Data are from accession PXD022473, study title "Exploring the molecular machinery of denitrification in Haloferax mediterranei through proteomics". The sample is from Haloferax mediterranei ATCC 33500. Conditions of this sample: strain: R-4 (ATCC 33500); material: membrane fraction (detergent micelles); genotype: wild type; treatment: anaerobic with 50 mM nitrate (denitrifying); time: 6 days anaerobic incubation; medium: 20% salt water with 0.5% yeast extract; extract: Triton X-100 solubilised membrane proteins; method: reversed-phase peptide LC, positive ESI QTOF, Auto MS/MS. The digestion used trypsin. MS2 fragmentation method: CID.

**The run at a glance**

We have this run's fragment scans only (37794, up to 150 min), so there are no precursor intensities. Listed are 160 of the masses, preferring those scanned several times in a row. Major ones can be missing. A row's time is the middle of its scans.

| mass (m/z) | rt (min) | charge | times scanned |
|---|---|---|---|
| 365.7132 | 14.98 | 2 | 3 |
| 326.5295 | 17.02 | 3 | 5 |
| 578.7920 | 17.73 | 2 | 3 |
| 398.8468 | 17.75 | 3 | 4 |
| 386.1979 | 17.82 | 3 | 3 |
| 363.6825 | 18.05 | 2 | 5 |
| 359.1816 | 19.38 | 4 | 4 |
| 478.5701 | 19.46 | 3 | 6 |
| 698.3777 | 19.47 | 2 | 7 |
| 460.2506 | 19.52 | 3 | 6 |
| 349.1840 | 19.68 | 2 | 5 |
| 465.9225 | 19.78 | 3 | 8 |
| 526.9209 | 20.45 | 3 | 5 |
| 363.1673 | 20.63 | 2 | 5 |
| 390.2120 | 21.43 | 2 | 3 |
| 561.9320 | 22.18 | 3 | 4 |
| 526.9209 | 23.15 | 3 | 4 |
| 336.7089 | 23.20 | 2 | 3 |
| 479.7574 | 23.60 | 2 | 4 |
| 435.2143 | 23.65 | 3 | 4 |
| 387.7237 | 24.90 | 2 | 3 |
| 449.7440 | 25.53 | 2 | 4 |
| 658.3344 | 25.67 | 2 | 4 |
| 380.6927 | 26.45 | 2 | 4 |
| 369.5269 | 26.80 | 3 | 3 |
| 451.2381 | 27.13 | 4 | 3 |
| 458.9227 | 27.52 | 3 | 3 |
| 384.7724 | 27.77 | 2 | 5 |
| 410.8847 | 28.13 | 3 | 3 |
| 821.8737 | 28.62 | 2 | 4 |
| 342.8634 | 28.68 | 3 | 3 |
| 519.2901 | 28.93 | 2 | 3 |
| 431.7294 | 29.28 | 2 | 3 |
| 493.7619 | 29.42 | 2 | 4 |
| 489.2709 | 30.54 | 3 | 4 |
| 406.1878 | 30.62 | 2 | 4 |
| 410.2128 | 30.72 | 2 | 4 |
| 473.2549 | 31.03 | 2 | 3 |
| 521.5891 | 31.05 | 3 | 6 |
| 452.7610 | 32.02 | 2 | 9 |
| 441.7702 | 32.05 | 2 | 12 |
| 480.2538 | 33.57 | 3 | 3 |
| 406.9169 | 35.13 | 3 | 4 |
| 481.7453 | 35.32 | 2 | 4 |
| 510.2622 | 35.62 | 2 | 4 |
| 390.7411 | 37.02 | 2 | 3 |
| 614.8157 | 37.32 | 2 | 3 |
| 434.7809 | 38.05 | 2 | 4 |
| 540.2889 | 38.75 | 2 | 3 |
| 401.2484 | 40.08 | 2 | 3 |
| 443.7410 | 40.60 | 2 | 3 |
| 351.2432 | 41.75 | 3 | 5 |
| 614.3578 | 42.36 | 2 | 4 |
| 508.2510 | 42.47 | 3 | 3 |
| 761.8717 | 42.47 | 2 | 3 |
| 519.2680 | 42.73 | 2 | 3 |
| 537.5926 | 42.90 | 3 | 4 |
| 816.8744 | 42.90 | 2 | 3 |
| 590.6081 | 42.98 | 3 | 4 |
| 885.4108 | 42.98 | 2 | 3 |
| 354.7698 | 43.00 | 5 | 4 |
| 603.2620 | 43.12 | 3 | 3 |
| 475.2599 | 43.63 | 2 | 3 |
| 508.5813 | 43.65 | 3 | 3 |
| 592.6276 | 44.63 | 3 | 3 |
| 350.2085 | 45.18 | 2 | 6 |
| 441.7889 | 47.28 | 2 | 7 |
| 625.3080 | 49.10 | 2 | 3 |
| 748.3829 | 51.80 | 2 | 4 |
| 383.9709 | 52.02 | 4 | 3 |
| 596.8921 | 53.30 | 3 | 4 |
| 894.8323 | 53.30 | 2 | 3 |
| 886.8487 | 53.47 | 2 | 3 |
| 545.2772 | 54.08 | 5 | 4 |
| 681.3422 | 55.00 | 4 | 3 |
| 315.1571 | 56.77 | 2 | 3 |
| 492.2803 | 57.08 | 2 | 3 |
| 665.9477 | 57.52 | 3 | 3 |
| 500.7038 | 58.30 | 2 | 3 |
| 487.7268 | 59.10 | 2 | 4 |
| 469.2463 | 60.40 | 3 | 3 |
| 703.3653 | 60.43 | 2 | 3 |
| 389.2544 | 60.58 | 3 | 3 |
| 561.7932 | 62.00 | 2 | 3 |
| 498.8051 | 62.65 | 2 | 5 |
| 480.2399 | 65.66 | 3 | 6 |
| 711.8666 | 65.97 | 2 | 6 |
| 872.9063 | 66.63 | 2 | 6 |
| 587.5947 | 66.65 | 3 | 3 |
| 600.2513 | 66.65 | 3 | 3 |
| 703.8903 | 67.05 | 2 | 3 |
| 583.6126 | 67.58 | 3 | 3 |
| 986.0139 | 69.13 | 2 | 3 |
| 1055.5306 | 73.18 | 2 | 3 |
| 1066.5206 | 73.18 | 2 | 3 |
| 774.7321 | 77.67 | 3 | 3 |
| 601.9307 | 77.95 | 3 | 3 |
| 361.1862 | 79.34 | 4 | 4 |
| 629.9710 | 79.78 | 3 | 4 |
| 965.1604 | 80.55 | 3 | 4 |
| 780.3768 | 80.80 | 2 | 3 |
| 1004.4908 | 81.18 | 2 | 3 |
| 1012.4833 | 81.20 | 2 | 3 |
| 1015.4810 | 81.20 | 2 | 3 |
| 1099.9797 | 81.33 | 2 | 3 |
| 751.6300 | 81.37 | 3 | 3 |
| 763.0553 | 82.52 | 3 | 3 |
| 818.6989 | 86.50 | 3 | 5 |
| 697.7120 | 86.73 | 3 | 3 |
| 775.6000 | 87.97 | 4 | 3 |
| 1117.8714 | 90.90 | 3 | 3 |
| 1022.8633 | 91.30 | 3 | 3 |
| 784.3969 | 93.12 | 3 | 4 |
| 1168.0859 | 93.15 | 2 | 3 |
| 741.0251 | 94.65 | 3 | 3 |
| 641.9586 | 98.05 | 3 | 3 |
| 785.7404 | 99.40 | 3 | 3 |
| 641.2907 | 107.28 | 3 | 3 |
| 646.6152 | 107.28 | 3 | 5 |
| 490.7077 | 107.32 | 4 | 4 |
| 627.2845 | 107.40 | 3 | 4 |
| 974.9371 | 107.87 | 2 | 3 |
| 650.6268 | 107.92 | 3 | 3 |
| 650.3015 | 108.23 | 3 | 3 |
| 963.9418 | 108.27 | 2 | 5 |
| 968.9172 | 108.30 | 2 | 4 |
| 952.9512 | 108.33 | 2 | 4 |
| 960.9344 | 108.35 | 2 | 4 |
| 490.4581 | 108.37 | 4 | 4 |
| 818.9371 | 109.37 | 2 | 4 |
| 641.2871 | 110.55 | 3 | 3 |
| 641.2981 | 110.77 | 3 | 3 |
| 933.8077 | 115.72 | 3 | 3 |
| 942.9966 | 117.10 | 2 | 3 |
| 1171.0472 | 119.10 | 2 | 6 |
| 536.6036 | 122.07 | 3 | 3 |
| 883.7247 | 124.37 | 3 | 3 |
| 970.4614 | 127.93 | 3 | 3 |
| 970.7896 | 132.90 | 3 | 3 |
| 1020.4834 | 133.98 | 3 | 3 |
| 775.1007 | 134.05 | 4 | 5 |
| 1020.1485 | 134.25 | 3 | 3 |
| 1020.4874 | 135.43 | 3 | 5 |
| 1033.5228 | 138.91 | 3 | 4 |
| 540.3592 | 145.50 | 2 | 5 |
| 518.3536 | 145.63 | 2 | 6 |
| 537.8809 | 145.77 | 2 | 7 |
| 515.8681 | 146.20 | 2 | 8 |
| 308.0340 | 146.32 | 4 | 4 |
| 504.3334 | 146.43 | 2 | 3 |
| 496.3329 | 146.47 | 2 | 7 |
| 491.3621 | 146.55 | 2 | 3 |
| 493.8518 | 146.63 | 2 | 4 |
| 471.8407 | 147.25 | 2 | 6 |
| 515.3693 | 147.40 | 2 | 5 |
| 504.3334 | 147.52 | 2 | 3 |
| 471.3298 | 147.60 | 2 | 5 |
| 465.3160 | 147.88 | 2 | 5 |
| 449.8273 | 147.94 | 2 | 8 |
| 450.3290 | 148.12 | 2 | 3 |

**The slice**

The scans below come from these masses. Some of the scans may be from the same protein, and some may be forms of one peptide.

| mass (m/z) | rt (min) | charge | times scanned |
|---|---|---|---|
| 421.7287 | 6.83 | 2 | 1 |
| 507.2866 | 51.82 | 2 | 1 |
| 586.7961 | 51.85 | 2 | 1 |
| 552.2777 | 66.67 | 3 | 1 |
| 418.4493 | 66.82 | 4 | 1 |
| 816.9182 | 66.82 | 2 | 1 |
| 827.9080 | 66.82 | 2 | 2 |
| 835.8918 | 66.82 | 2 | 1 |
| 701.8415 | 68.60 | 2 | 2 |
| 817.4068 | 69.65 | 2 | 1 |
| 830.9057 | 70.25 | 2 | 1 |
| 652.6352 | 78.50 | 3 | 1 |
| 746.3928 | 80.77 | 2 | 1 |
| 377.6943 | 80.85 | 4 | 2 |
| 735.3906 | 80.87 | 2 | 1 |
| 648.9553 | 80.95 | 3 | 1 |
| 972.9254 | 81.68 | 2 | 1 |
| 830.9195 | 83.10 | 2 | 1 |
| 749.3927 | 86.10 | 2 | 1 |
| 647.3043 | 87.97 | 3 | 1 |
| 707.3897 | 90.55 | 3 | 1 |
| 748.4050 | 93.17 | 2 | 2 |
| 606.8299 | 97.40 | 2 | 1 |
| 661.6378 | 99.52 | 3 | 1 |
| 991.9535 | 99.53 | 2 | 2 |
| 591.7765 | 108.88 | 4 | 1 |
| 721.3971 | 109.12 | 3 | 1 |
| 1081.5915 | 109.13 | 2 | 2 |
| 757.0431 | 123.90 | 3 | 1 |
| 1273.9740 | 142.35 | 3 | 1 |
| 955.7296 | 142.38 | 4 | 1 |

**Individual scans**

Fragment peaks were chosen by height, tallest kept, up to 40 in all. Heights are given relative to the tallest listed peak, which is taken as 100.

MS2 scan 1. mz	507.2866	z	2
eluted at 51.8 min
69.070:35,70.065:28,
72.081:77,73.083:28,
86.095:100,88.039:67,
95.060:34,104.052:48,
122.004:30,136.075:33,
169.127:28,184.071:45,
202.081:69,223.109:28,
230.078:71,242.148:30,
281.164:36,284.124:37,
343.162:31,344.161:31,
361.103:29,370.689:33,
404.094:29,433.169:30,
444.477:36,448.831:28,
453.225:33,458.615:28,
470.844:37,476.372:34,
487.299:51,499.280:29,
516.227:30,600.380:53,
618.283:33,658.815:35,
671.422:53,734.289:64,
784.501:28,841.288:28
Leading candidate: NDLALQIAR (prob. 0.90)
Assigned peaks:
86.095	imm. L/I
88.039	imm. D
202.081	a2+
230.078	b2+
343.162	b3+
487.299	y4+
600.380	y5+
671.422	y6+
784.501	y7+

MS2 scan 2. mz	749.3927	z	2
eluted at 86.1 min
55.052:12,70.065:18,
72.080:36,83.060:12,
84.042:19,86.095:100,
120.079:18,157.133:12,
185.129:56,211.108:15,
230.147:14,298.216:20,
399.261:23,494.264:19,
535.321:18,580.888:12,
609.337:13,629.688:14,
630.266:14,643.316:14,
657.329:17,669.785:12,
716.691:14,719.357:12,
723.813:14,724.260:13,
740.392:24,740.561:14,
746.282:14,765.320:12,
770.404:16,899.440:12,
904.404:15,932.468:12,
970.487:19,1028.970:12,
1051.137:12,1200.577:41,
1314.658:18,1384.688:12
Leading candidate: LALTT[Formyl]AEYLAFEK (prob. 0.75); or LALT[Formyl]TAEYLAFEK (prob. 0.10)
These differ only in where the modification sits.
Assigned peaks for the first candidate:
86.095	imm. L/I
120.079	imm. F
157.133	a2+
185.129	b2+
298.216	b3+
399.261	b4+
494.264	y4+
657.329	y11++
740.392	precursor-H2O++
770.404	y6+
899.440	y7+
970.487	y8+
1200.577	y10+
1384.688	y12+

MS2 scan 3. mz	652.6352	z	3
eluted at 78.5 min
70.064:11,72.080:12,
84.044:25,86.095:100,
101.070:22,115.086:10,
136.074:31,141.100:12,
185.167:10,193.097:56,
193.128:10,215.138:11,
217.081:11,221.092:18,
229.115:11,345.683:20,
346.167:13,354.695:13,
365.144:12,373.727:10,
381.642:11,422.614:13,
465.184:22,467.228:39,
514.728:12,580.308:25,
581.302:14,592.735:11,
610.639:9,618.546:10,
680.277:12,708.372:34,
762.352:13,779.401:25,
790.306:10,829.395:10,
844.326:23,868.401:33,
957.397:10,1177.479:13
Leading candidate: GYPGYM[Oxidation]YTDLAQLYER (prob. 0.90)
Assigned peaks:
70.064	imm. P
84.044	imm. E-H2O
86.095	imm. L/I
101.070	imm. Q
136.074	imm. Y
193.097	a2+
217.081	internal-TD
221.092	b2+
345.683	y5-H2O++
467.228	y3+
580.308	y4+
708.372	y5+
779.401	y6+
868.401	y14++
1177.479	b10+

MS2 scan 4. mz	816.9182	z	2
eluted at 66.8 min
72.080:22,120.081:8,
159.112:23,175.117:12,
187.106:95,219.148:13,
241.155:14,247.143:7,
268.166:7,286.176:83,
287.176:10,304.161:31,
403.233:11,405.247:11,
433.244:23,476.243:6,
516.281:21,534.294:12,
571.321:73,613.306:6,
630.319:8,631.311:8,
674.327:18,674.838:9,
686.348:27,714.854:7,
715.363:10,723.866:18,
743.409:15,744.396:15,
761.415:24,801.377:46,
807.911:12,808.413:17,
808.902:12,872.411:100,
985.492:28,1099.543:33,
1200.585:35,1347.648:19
Leading candidate: SVVFTNLADDPAVER (prob. 0.99)
Assigned peaks:
72.080	imm. V
120.081	imm. F
159.112	a2+
175.117	y1+
187.106	b2+
219.148	internal-VF-CO
247.143	internal-VF
268.166	b3-H2O+
286.176	b3+
304.161	y2+
403.233	y3+
405.247	a4+
433.244	b4+
516.281	b5-H2O+
534.294	b5+
571.321	y5+
630.319	b6-H2O+
631.311	b6-NH3+
674.327	y12++
686.348	y6+
714.854	y13-H2O++
715.363	y13-NH3++
723.866	y13++
743.409	b7-H2O+
744.396	b7-NH3+
761.415	b7+
801.377	y7+
807.911	precursor-H2O++
808.413	precursor-NH3++
872.411	y8+
985.492	y9+
1099.543	y10+
1200.585	y11+
1347.648	y12+

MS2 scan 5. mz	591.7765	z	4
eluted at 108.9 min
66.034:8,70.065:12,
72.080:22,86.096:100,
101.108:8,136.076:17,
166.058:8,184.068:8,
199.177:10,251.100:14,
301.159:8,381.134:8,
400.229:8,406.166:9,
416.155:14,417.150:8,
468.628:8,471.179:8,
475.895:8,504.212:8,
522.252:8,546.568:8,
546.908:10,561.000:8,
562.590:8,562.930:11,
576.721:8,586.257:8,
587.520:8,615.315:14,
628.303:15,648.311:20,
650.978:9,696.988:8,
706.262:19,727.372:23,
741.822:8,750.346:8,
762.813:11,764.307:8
Leading candidate: DYHVLVILTDMTNYC[Carbamidomethyl]EALR with a potassium ion in place of a proton (+37.956 Da) (unlocalised) (prob. 0.40)
Assigned peaks:
72.080	imm. V
86.096	imm. L/I
136.076	imm. Y
251.100	a2+
416.155	b3+
522.252	y17++++
587.520	precursor-NH3++++
628.303	b5+
648.311	y5+
706.262	y11++
727.372	b6+
750.346	y18+++
762.813	y12++

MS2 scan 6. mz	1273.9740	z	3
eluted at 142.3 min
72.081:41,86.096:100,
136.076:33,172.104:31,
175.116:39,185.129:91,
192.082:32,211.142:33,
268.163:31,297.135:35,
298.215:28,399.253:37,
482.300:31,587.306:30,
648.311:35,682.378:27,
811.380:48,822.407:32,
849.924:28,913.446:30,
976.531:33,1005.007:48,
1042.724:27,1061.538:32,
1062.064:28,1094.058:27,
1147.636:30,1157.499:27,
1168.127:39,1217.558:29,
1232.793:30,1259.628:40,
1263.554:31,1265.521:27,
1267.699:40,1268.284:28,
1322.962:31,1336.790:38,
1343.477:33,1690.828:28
Leading candidate: no reliable match

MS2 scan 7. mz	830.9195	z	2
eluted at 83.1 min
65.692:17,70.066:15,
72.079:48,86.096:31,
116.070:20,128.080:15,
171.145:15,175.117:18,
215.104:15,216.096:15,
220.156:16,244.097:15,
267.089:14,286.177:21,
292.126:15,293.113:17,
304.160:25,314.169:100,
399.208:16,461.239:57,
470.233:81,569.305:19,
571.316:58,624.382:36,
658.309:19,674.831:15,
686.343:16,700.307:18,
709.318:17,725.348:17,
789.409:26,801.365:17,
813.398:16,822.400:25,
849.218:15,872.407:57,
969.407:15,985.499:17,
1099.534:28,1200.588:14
Against scan 4, the neutral mass is about 28.00 Da heavier. Shared peaks include scan 4's y2+, y5+, y6+, y7+, y8+, y9+, y10+ and y11+. Moved by the same mass: that scan's b2+ to 215.104, b4+ to 461.239, b7+ to 789.409.
Leading candidate: [Formyl]-SVVFTNLADDPAVER (prob. 0.80); or S[Formyl]VVFTNLADDPAVER (prob. 0.10)
These differ only in where the modification sits.
Assigned peaks for the first candidate:
70.066	imm. P
72.079	imm. V
86.096	imm. L/I
175.117	y1+
215.104	b2+
216.096	internal-TN
286.177	a3+
304.160	y2+
314.169	b3+
461.239	b4+
571.316	y5+
658.309	b6-H2O+
686.343	y6+
789.409	b7+
801.365	y7+
822.400	precursor-NH3++
872.407	y8+
985.499	y9+
1099.534	y10+
1200.588	y11+

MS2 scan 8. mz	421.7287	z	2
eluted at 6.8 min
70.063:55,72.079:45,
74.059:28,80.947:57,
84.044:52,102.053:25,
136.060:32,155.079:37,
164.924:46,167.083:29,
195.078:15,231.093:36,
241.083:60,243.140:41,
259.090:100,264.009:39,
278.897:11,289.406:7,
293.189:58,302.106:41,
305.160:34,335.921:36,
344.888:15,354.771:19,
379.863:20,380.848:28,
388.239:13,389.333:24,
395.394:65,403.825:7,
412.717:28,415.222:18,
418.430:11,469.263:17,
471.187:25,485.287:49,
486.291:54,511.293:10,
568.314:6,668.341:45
Leading candidate: EEVPGRR (prob. 0.40)
Assigned peaks:
70.063	imm. P
72.079	imm. V
84.044	imm. E-H2O
102.053	a1+
241.083	b2-H2O+
259.090	b2+
388.239	y3+
412.717	precursor-H2O++
485.287	y4+
668.341	b6+

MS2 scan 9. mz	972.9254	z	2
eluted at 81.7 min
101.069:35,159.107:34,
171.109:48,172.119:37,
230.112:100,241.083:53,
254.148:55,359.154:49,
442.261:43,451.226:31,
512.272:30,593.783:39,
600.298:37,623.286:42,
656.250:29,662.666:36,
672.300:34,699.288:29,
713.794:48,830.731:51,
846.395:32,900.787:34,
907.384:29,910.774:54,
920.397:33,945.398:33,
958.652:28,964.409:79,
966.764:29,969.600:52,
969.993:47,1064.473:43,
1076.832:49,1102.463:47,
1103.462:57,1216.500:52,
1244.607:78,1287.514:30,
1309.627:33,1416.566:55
Leading candidate: GITQEEANEFMEDFER (prob. 0.85)
Assigned peaks:
101.069	imm. Q
171.109	b2+
254.148	b3-H2O+
451.226	y3+
964.409	precursor-NH3++
1102.463	y8+
1103.462	y8+ 13C
1216.500	y9+
1287.514	y10+
1416.566	y11+

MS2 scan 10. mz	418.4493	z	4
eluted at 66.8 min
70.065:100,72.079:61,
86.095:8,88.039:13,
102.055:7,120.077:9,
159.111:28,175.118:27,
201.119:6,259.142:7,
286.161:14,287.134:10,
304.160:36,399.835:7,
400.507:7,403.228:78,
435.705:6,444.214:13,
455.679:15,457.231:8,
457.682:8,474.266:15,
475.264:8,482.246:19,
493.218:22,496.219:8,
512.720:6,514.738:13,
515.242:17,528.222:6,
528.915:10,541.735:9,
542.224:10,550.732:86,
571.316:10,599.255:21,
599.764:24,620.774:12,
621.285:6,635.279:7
Leading candidate: SVVFTNLADDPAVER with a calcium ion in place of two protons (+37.947 Da); the site is not settled (prob. 0.40)
Assigned peaks:
70.065	imm. P
72.079	imm. V
86.095	imm. L/I
88.039	imm. D
102.055	imm. E
159.111	a2+
175.118	y1+
286.161	y5++
287.134	y2-NH3+
304.160	y2+
403.228	y3+
455.679	y8++
474.266	y4+
571.316	y5+

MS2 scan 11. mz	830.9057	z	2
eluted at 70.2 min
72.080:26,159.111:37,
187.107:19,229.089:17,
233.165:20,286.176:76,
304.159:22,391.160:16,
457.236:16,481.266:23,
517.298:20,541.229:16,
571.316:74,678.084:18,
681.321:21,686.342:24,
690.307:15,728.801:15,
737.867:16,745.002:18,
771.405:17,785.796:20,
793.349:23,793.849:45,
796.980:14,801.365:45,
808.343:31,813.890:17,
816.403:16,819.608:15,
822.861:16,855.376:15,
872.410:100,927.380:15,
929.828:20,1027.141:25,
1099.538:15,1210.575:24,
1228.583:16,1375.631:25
Compared with scan 4, this peptide measures about 27.98 Da heavier. Recurring here: scan 4's b2+, b3+, y2+, y5+, y6+, y7+, y8+ and y10+. Moved by the same mass, divided by the ion's charge: scan 4's y11+ to 1228.583, y12+ to 1375.631, y13++ to 737.867.
Leading candidate: SVVFT[Formyl]NLADDPAVER (prob. 0.90)
Assigned peaks:
72.080	imm. V
159.111	a2+
187.107	b2+
286.176	b3+
304.159	y2+
391.160	internal-FT[Formyl]N
457.236	y4-NH3+
571.316	y5+
686.342	y6+
737.867	y13++
771.405	b7-H2O+
801.365	y7+
855.376	y8-NH3+
872.410	y8+
1099.538	y10+
1210.575	y11-H2O+
1228.583	y11+
1375.631	y12+

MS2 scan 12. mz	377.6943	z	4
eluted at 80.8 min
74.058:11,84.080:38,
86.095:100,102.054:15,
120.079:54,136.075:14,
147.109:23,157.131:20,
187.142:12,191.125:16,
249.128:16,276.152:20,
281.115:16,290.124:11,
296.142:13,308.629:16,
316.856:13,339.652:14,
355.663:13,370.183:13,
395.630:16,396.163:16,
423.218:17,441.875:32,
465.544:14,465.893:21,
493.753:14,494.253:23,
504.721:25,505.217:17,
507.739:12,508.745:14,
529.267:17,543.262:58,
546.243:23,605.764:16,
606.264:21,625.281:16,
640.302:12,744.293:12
Leading candidate: LALTTAEYLAFEK + a potassium ion in place of a proton (+37.956 Da) (site open) (prob. 0.40)
Assigned peaks:
74.058	y1++
84.080	imm. K-NH3
86.095	imm. L/I
102.054	imm. E
120.079	imm. F
136.075	imm. Y
147.109	y1+
157.131	a2+
276.152	y2+
423.218	y3+
494.253	y4+
504.721	y8++
546.243	y9-H2O++
605.764	y10++
606.264	y10++ 13C

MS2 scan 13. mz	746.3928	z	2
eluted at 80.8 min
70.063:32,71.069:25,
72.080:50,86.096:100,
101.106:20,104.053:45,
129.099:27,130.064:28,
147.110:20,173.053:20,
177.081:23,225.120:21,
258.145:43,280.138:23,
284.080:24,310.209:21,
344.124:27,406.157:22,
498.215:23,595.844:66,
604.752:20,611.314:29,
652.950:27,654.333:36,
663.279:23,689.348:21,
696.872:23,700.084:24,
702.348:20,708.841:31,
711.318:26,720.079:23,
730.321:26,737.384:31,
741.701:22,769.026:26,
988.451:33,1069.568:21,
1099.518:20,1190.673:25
Leading candidate: no reliable match

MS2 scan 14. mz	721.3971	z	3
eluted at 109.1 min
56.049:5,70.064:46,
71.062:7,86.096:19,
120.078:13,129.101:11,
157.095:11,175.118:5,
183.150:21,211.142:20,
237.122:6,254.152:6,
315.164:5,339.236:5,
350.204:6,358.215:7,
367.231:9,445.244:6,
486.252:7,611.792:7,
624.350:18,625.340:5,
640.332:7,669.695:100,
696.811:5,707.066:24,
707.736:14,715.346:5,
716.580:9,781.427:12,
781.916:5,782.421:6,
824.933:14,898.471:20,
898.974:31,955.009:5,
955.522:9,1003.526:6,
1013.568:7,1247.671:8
Leading candidate: [Carbamyl]-LPIFSGSGLPHNDLALQIAR (prob. 0.35)
Assigned peaks:
70.064	imm. P
86.096	imm. L/I
120.078	imm. F
129.101	a1+
157.095	b1+
175.118	y1+
183.150	internal-PI-CO
211.142	internal-PI
254.152	b2+
315.164	internal-GSGL
339.236	a3+
367.231	b3+
445.244	internal-PIFS
624.350	y11++
640.332	b6-H2O+
781.427	y15++
781.916	b15++
782.421	b15++ 13C
824.933	y16++
898.471	y17++
898.974	y17++ 13C
955.009	y18++
1003.526	y19++
1013.568	y9+
1247.671	y11+

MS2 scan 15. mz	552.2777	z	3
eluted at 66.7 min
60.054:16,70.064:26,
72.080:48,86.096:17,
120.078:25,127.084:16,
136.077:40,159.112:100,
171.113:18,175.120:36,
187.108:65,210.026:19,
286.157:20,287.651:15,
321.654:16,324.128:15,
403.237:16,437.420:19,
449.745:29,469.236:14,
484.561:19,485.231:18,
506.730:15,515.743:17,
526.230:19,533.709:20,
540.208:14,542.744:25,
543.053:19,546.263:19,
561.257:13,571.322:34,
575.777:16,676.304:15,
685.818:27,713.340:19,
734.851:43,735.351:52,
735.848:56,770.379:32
Leading candidate: unassigned

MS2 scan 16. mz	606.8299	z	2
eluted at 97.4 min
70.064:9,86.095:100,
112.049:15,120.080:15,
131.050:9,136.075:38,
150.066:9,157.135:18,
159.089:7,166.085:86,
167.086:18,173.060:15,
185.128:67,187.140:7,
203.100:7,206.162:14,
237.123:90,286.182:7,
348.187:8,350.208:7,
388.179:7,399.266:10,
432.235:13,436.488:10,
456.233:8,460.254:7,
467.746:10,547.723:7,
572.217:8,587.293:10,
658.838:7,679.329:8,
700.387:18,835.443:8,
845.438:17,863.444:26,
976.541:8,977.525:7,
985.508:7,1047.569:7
Leading candidate: LALTTAEYLAF (prob. 0.99)
Assigned peaks:
86.095	imm. L/I
120.080	imm. F
136.075	imm. Y
157.135	a2+
166.085	y1+
185.128	b2+
237.123	y2+
350.208	y3+
399.266	b4+
700.387	b7+
845.438	b8-H2O+
863.444	b8+
976.541	b9+
1047.569	b10+

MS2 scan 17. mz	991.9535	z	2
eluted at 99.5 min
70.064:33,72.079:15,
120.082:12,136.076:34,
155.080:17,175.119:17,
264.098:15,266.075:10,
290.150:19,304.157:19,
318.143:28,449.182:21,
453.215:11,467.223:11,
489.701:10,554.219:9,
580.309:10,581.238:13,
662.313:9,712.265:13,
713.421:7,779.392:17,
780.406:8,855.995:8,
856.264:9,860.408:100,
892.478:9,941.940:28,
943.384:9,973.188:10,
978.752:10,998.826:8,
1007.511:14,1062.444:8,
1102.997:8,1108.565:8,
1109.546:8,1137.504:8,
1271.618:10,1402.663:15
Compared with scan 3, this peptide measures about 27.01 Da heavier. Shared peaks include scan 3's y3+, y4+ and y6+.
Leading candidate: [Carbamyl]-GYPGYMYTDLAQLYER (prob. 0.85)
Assigned peaks:
70.064	imm. P
136.076	imm. Y
155.080	internal-PG
175.119	y1+
264.098	b2+
304.157	y2+
318.143	internal-YPG
449.182	internal-PGYM
467.223	y3+
580.309	y4+
581.238	b5+
712.265	b6+
779.392	y6+
860.408	y14++
892.478	y7+
941.940	y15++
1007.511	y8+
1108.565	y9+
1271.618	y10+
1402.663	y11+

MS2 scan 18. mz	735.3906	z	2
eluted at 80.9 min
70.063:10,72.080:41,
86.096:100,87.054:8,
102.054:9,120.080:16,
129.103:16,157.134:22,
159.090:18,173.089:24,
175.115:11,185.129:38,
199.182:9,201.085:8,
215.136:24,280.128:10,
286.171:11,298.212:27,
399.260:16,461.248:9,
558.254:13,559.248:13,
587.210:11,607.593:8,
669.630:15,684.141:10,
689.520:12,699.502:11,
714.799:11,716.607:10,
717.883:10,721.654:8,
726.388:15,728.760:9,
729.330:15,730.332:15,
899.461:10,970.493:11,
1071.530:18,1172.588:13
Leading candidate: LALTTAEYLAFEK (prob. 0.90)
Assigned peaks:
86.096	imm. L/I
102.054	imm. E
120.080	imm. F
129.103	y1-H2O+
157.134	a2+
185.129	b2+
298.212	b3+
399.260	b4+
726.388	precursor-H2O++
899.461	y7+
970.493	y8+
1071.530	y9+
1172.588	y10+

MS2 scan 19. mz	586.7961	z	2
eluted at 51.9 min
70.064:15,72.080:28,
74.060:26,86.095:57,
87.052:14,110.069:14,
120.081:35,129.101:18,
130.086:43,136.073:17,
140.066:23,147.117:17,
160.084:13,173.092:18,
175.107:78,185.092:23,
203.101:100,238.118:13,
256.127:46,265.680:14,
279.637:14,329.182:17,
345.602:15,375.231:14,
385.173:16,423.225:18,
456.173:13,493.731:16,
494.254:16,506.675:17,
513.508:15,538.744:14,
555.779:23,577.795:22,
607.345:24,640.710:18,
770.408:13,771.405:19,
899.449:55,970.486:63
Leading candidate: TTAEYLAFEK (prob. 0.99)
Assigned peaks:
74.060	a1+
86.095	imm. L/I
120.081	imm. F
129.101	y1-H2O+
130.086	y1-NH3+
136.073	imm. Y
173.092	internal-TA
175.107	a2+
185.092	b2-H2O+
203.101	b2+
256.127	b3-H2O+
385.173	b4-H2O+
423.225	y3+
494.254	y4+
577.795	precursor-H2O++
607.345	y5+
770.408	y6+
899.449	y7+
970.486	y8+

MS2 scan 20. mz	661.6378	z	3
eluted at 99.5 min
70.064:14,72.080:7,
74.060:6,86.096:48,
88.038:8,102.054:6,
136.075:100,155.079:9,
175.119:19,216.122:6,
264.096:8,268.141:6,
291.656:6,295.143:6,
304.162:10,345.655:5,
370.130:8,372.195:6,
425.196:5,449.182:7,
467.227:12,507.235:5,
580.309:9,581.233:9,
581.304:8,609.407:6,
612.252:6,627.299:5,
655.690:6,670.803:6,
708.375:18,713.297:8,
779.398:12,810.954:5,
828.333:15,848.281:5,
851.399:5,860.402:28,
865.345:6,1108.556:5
Same neutral mass as scan 17, in a different charge state and at about the same time. Shared peaks include scan 17's b5+, y1+, y2+, y3+, y4+, y6+, y9+ and y14++.
Leading candidate: [Carbamyl]-GYPGYMYTDLAQLYER (prob. 0.85)
Assigned peaks:
70.064	imm. P
74.060	imm. T
86.096	imm. L/I
88.038	imm. D
102.054	imm. E
136.075	imm. Y
175.119	y1+
264.096	b2+
304.162	y2+
449.182	internal-PGYM
467.227	y3+
580.309	y4+
581.233	b5+
708.375	y5+
713.297	internal-PGYMYT
779.398	y6+
851.399	y14-H2O++
860.402	y14++
1108.556	y9+

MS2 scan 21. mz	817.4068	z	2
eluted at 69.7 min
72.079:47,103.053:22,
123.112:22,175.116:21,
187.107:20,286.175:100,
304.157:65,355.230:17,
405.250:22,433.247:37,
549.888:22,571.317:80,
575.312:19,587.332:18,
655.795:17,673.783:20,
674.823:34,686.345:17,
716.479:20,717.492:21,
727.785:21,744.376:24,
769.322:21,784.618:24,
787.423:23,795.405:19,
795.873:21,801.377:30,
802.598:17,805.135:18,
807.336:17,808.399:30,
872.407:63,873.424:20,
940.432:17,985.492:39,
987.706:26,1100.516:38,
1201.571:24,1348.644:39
Compared with scan 4, the neutral mass is about 0.98 Da heavier. Recurring here: scan 4's b4+, y1+, y2+, y5+, y6+, y7+, y8+ and y9+. Shifted by that mass, divided by the ion's charge: scan 4's y10+ to 1100.516, y11+ to 1201.571, y12+ to 1348.644, y12++ to 674.823.
Leading candidate: SVVFTN[Deamidated]LADDPAVER (prob. 0.99)
Assigned peaks:
72.079	imm. V
175.116	y1+
187.107	b2+
286.175	b3+
304.157	y2+
405.250	a4+
433.247	b4+
571.317	y5+
674.823	y12++
686.345	y6+
801.377	y7+
808.399	precursor-H2O++
872.407	y8+
985.492	y9+
1100.516	y10+
1201.571	y11+
1348.644	y12+

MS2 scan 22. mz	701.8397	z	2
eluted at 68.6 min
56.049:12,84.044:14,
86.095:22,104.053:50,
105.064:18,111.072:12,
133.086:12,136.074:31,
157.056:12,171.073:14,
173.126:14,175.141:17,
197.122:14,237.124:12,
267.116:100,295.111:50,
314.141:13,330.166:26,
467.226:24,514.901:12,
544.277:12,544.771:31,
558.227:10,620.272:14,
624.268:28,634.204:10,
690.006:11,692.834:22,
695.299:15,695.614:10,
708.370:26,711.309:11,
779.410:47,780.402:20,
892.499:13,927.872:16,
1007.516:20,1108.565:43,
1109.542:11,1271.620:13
Relative to scan 3, the neutral mass is about 553.22 Da lighter. Shared peaks include that scan's y3+, y5+ and y6+. Moved by the same mass: scan 3's b10+ to 624.268 (b5+ here).
Leading candidate: MYTDLAQLYER (prob. 0.99)
Assigned peaks:
84.044	imm. E-H2O
86.095	imm. L/I
104.053	imm. M
136.074	imm. Y
267.116	a2+
295.111	b2+
330.166	internal-TDL
467.226	y3+
624.268	b5+
692.834	precursor-H2O++
695.299	b6+
708.370	y5+
779.410	y6+
892.499	y7+
1007.516	y8+
1108.565	y9+
1271.620	y10+

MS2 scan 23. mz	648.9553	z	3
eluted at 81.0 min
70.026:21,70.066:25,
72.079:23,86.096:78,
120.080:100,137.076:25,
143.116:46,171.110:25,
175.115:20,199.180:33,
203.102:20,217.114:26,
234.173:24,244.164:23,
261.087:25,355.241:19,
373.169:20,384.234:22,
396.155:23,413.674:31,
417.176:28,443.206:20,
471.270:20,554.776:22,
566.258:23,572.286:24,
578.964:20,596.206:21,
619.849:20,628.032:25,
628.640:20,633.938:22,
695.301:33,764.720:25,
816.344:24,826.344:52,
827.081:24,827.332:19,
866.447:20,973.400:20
Leading candidate: GITQEEANEFMEDFER (prob. 0.75)
Assigned peaks:
86.096	imm. L/I
120.080	imm. F
143.116	a2+
171.110	b2+
217.114	y3-H2O++
244.164	a3+
413.674	y6++
566.258	y4+
695.301	y5+
826.344	y6+
973.400	y7+

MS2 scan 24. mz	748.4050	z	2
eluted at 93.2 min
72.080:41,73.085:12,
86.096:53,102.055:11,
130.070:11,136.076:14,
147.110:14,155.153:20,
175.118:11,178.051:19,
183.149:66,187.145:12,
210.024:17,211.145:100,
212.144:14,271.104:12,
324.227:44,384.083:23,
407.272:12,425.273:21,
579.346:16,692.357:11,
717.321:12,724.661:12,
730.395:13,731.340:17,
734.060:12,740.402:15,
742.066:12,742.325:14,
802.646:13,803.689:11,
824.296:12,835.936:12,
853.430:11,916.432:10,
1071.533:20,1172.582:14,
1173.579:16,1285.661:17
Leading candidate: [Delta:H(2)C(2)]-LALTTAEYLAFEK (prob. 0.40)
Assigned peaks:
86.096	imm. L/I
102.055	imm. E
136.076	imm. Y
147.110	y1+
183.149	a2+
211.145	b2+
324.227	b3+
425.273	b4+
579.346	b6-H2O+
1071.533	y9+
1172.582	y10+
1173.579	y10+ 13C
1285.661	y11+

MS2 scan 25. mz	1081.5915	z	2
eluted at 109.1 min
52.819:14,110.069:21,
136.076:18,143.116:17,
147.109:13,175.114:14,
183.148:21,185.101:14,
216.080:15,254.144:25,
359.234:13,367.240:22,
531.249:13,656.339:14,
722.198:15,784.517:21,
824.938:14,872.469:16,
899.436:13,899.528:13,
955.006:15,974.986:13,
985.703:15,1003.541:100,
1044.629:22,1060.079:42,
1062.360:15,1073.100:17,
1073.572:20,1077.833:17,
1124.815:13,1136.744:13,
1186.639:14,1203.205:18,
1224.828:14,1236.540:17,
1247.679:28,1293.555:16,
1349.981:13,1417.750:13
Leading candidate: [Carbamyl]-LPIFSGSGLPHNDLALQIAR (prob. 0.40)
Assigned peaks:
110.069	imm. H
359.234	y3+
367.240	b3+
784.517	y7+
824.938	y16++
899.528	y8+
955.006	y18++
1003.541	y19++
1247.679	y11+

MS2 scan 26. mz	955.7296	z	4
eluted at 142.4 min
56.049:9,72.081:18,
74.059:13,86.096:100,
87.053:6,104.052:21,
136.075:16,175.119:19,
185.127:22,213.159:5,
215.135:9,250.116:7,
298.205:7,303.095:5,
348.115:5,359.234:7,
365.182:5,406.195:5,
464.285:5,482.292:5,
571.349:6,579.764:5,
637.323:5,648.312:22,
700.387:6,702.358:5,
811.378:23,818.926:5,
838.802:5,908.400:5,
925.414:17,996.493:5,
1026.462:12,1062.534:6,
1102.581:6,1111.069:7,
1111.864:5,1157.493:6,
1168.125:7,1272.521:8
Leading candidate: LALTTAEYLAFEK[Carbamyl]DYHVLVILTDMTNYC[Carbamidomethyl]EALR (prob. 0.35)
Assigned peaks:
72.081	imm. V
74.059	imm. T
86.096	imm. L/I
104.052	imm. M
136.075	imm. Y
175.119	y1+
185.127	b2+
213.159	internal-VL
359.234	y3+
406.195	y6++
482.292	b5-H2O+
571.349	b6+
637.323	b16+++
648.312	y5+
700.387	b7+
811.378	y6+
908.400	y7-NH3+
925.414	y7+
996.493	b17-NH3++
1026.462	y8+
1102.581	b19-NH3++
1111.069	b19++
1157.493	y9+
1272.521	y10+

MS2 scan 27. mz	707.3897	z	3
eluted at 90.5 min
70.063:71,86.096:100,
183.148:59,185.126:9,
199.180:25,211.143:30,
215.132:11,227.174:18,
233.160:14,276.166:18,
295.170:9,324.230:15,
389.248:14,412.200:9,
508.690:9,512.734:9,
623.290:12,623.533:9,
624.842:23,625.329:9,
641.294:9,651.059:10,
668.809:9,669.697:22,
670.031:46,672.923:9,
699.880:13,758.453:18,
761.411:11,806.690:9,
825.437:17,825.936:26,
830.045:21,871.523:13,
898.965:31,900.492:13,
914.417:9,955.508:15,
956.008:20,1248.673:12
Leading candidate: LPIFSGSGLPHN[Deamidated]DLALQIAR (prob. 0.35); or LPIFSGSGLPHNDLALQ[Deamidated]IAR (prob. 0.20)
These differ only in where the modification sits.
Assigned peaks for the first candidate:
70.063	imm. P
86.096	imm. L/I
183.148	a2+
211.143	b2+
324.230	b3+
624.842	y11++
669.697	y19+++
670.031	y19+++ 13C
825.437	y16++
825.936	y16++ 13C
898.965	y17++
955.508	y18++
956.008	y18++ 13C
1248.673	y11+

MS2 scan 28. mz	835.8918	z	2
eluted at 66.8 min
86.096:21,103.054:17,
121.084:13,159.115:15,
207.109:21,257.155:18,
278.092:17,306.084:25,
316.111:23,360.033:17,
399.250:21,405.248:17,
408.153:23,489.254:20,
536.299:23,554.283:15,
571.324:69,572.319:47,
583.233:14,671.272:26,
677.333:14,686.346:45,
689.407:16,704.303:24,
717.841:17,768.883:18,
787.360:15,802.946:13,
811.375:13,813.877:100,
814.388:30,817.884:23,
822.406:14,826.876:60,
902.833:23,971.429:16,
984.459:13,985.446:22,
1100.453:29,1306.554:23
Leading candidate: unknown

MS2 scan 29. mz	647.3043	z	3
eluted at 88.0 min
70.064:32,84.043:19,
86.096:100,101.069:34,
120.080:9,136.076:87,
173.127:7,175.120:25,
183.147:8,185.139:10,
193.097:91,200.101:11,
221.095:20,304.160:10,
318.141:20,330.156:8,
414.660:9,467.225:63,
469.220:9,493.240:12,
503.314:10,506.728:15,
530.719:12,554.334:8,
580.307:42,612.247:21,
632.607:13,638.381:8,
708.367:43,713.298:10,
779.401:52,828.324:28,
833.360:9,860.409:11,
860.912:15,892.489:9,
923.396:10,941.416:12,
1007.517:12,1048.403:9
Relative to scan 3, the neutral mass is about 15.99 Da lighter. Recurring here: scan 3's b2+, y3+, y4+, y5+ and y6+. Shifted by that mass, divided by the ion's charge: that scan's y14++ to 860.409.
Leading candidate: GYPGYMYTDLAQLYER (prob. 0.99)
Assigned peaks:
70.064	imm. P
84.043	imm. E-H2O
86.096	imm. L/I
136.076	imm. Y
175.120	y1+
193.097	a2+
200.101	internal-AQ
221.095	b2+
304.160	y2+
318.141	b3+
467.225	y3+
580.307	y4+
612.247	internal-PGYMY
708.367	y5+
713.298	internal-PGYMYT
779.401	y6+
860.409	y14++
860.912	y14++ 13C
892.489	y7+
1007.517	y8+
1048.403	b9+

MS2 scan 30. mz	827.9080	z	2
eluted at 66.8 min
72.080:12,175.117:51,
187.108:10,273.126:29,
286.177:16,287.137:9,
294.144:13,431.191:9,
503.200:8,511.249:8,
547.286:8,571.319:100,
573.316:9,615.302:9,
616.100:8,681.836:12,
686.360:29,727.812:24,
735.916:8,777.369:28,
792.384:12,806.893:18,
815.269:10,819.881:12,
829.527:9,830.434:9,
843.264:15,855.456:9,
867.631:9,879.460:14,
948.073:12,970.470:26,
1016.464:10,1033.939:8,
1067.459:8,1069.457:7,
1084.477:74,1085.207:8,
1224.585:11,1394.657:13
Leading candidate: no peptide assigned

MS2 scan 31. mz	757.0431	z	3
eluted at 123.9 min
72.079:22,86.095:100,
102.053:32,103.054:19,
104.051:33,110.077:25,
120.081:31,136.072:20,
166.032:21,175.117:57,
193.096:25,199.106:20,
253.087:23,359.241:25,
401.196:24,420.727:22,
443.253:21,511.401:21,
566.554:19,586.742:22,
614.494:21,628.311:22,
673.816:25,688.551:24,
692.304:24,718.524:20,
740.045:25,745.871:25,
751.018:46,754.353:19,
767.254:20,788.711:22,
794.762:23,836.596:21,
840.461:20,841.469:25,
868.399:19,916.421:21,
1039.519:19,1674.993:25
Leading candidate: DYHVLVILTDMTNYCEALR (prob. 0.80)
Assigned peaks:
72.079	imm. V
86.095	imm. L/I
104.051	imm. M
175.117	y1+
359.241	y3+
420.727	b7++
628.311	b5+
754.353	y6+
840.461	b7+
868.399	y7+

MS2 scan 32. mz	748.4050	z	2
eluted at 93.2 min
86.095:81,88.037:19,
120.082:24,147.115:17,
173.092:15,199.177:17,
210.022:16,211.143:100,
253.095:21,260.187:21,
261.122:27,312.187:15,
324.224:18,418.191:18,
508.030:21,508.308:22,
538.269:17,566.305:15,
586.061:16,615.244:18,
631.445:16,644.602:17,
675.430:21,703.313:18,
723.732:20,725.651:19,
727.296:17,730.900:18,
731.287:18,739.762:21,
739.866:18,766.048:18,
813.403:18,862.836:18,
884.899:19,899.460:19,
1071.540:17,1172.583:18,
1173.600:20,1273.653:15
Leading candidate: [Delta:H(2)C(2)]-LALTTAEYLAFEK (prob. 0.40)
Assigned peaks:
86.095	imm. L/I
120.082	imm. F
147.115	y1+
211.143	b2+
324.224	b3+
508.308	b5-H2O+
899.460	y7+
1071.540	y9+
1172.583	y10+

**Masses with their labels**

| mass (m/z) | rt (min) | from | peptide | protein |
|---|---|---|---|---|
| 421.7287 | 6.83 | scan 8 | EEVPGRR (only a guess) | atpB, if the peptide is right |
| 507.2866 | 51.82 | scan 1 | NDLALQIAR | atpB |
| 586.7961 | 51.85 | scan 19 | TTAEYLAFEK | atpB |
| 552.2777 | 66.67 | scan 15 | not assigned | - |
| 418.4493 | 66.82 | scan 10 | SVVFTNLADDPAVER + a calcium ion in place of two protons (+37.947 Da) (site open) (only a guess) | atpB, if the peptide is right |
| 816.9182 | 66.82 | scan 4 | SVVFTNLADDPAVER | atpB |
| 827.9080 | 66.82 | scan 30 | not assigned | - |
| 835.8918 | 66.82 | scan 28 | not assigned | - |
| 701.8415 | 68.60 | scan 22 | MYTDLAQLYER | atpB |
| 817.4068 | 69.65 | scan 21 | SVVFTN[Deamidated]LADDPAVER | atpB |
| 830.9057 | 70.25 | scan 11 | SVVFT[Formyl]NLADDPAVER | atpB |
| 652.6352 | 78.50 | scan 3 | GYPGYM[Oxidation]YTDLAQLYER | atpB |
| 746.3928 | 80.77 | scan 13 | not assigned | - |
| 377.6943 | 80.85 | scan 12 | LALTTAEYLAFEK with a potassium ion in place of a proton (+37.956 Da) (unlocalised) (only a guess) | atpB, if the peptide is right |
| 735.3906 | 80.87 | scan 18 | LALTTAEYLAFEK | atpB |
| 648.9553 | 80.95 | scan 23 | GITQEEANEFMEDFER (uncertain) | atpB, if the peptide is right |
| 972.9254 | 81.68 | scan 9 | GITQEEANEFMEDFER | atpB |
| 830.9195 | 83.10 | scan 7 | [Formyl]-SVVFTNLADDPAVER (site uncertain) | atpB |
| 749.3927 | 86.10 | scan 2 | LALTT[Formyl]AEYLAFEK (site uncertain) | atpB |
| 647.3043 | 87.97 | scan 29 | GYPGYMYTDLAQLYER | atpB |
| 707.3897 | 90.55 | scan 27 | LPIFSGSGLPHN[Deamidated]DLALQIAR (only a guess) | atpB, if the peptide is right |
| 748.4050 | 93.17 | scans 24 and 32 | [Delta:H(2)C(2)]-LALTTAEYLAFEK (only a guess) | atpB, if the peptide is right |
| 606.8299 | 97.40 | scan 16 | LALTTAEYLAF | atpB |
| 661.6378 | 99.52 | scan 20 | [Carbamyl]-GYPGYMYTDLAQLYER | atpB |
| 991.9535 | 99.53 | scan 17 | [Carbamyl]-GYPGYMYTDLAQLYER | atpB |
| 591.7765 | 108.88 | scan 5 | DYHVLVILTDMTNYC[Carbamidomethyl]EALR and a potassium ion in place of a proton (+37.956 Da), position not fixed by the fragments (only a guess) | atpB, if the peptide is right |
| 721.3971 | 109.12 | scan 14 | [Carbamyl]-LPIFSGSGLPHNDLALQIAR (only a guess) | atpB, if the peptide is right |
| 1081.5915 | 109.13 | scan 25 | [Carbamyl]-LPIFSGSGLPHNDLALQIAR (only a guess) | atpB, if the peptide is right |
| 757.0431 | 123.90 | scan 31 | DYHVLVILTDMTNYCEALR (uncertain) | atpB, if the peptide is right |
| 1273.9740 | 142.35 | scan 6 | not assigned | - |
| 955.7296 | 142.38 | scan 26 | LALTTAEYLAFEK[Carbamyl]DYHVLVILTDMTNYC[Carbamidomethyl]EALR (only a guess) | atpB, if the peptide is right |

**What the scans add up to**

- Scans 1, 2, 3, 4, 7, 9, 11, 16, 17, 18, 19, 20, 21, 22 and 29: 8 peptides of A-type ATP synthase subunit B (atpB, I3R1D2). These scans cover residues 156-164, 188-203, 210-224, 230-242 and 275-290 of its 468 residues. Scans 5, 8, 10, 12, 14, 23, 24, 25, 26, 27, 31 and 32 may belong here too.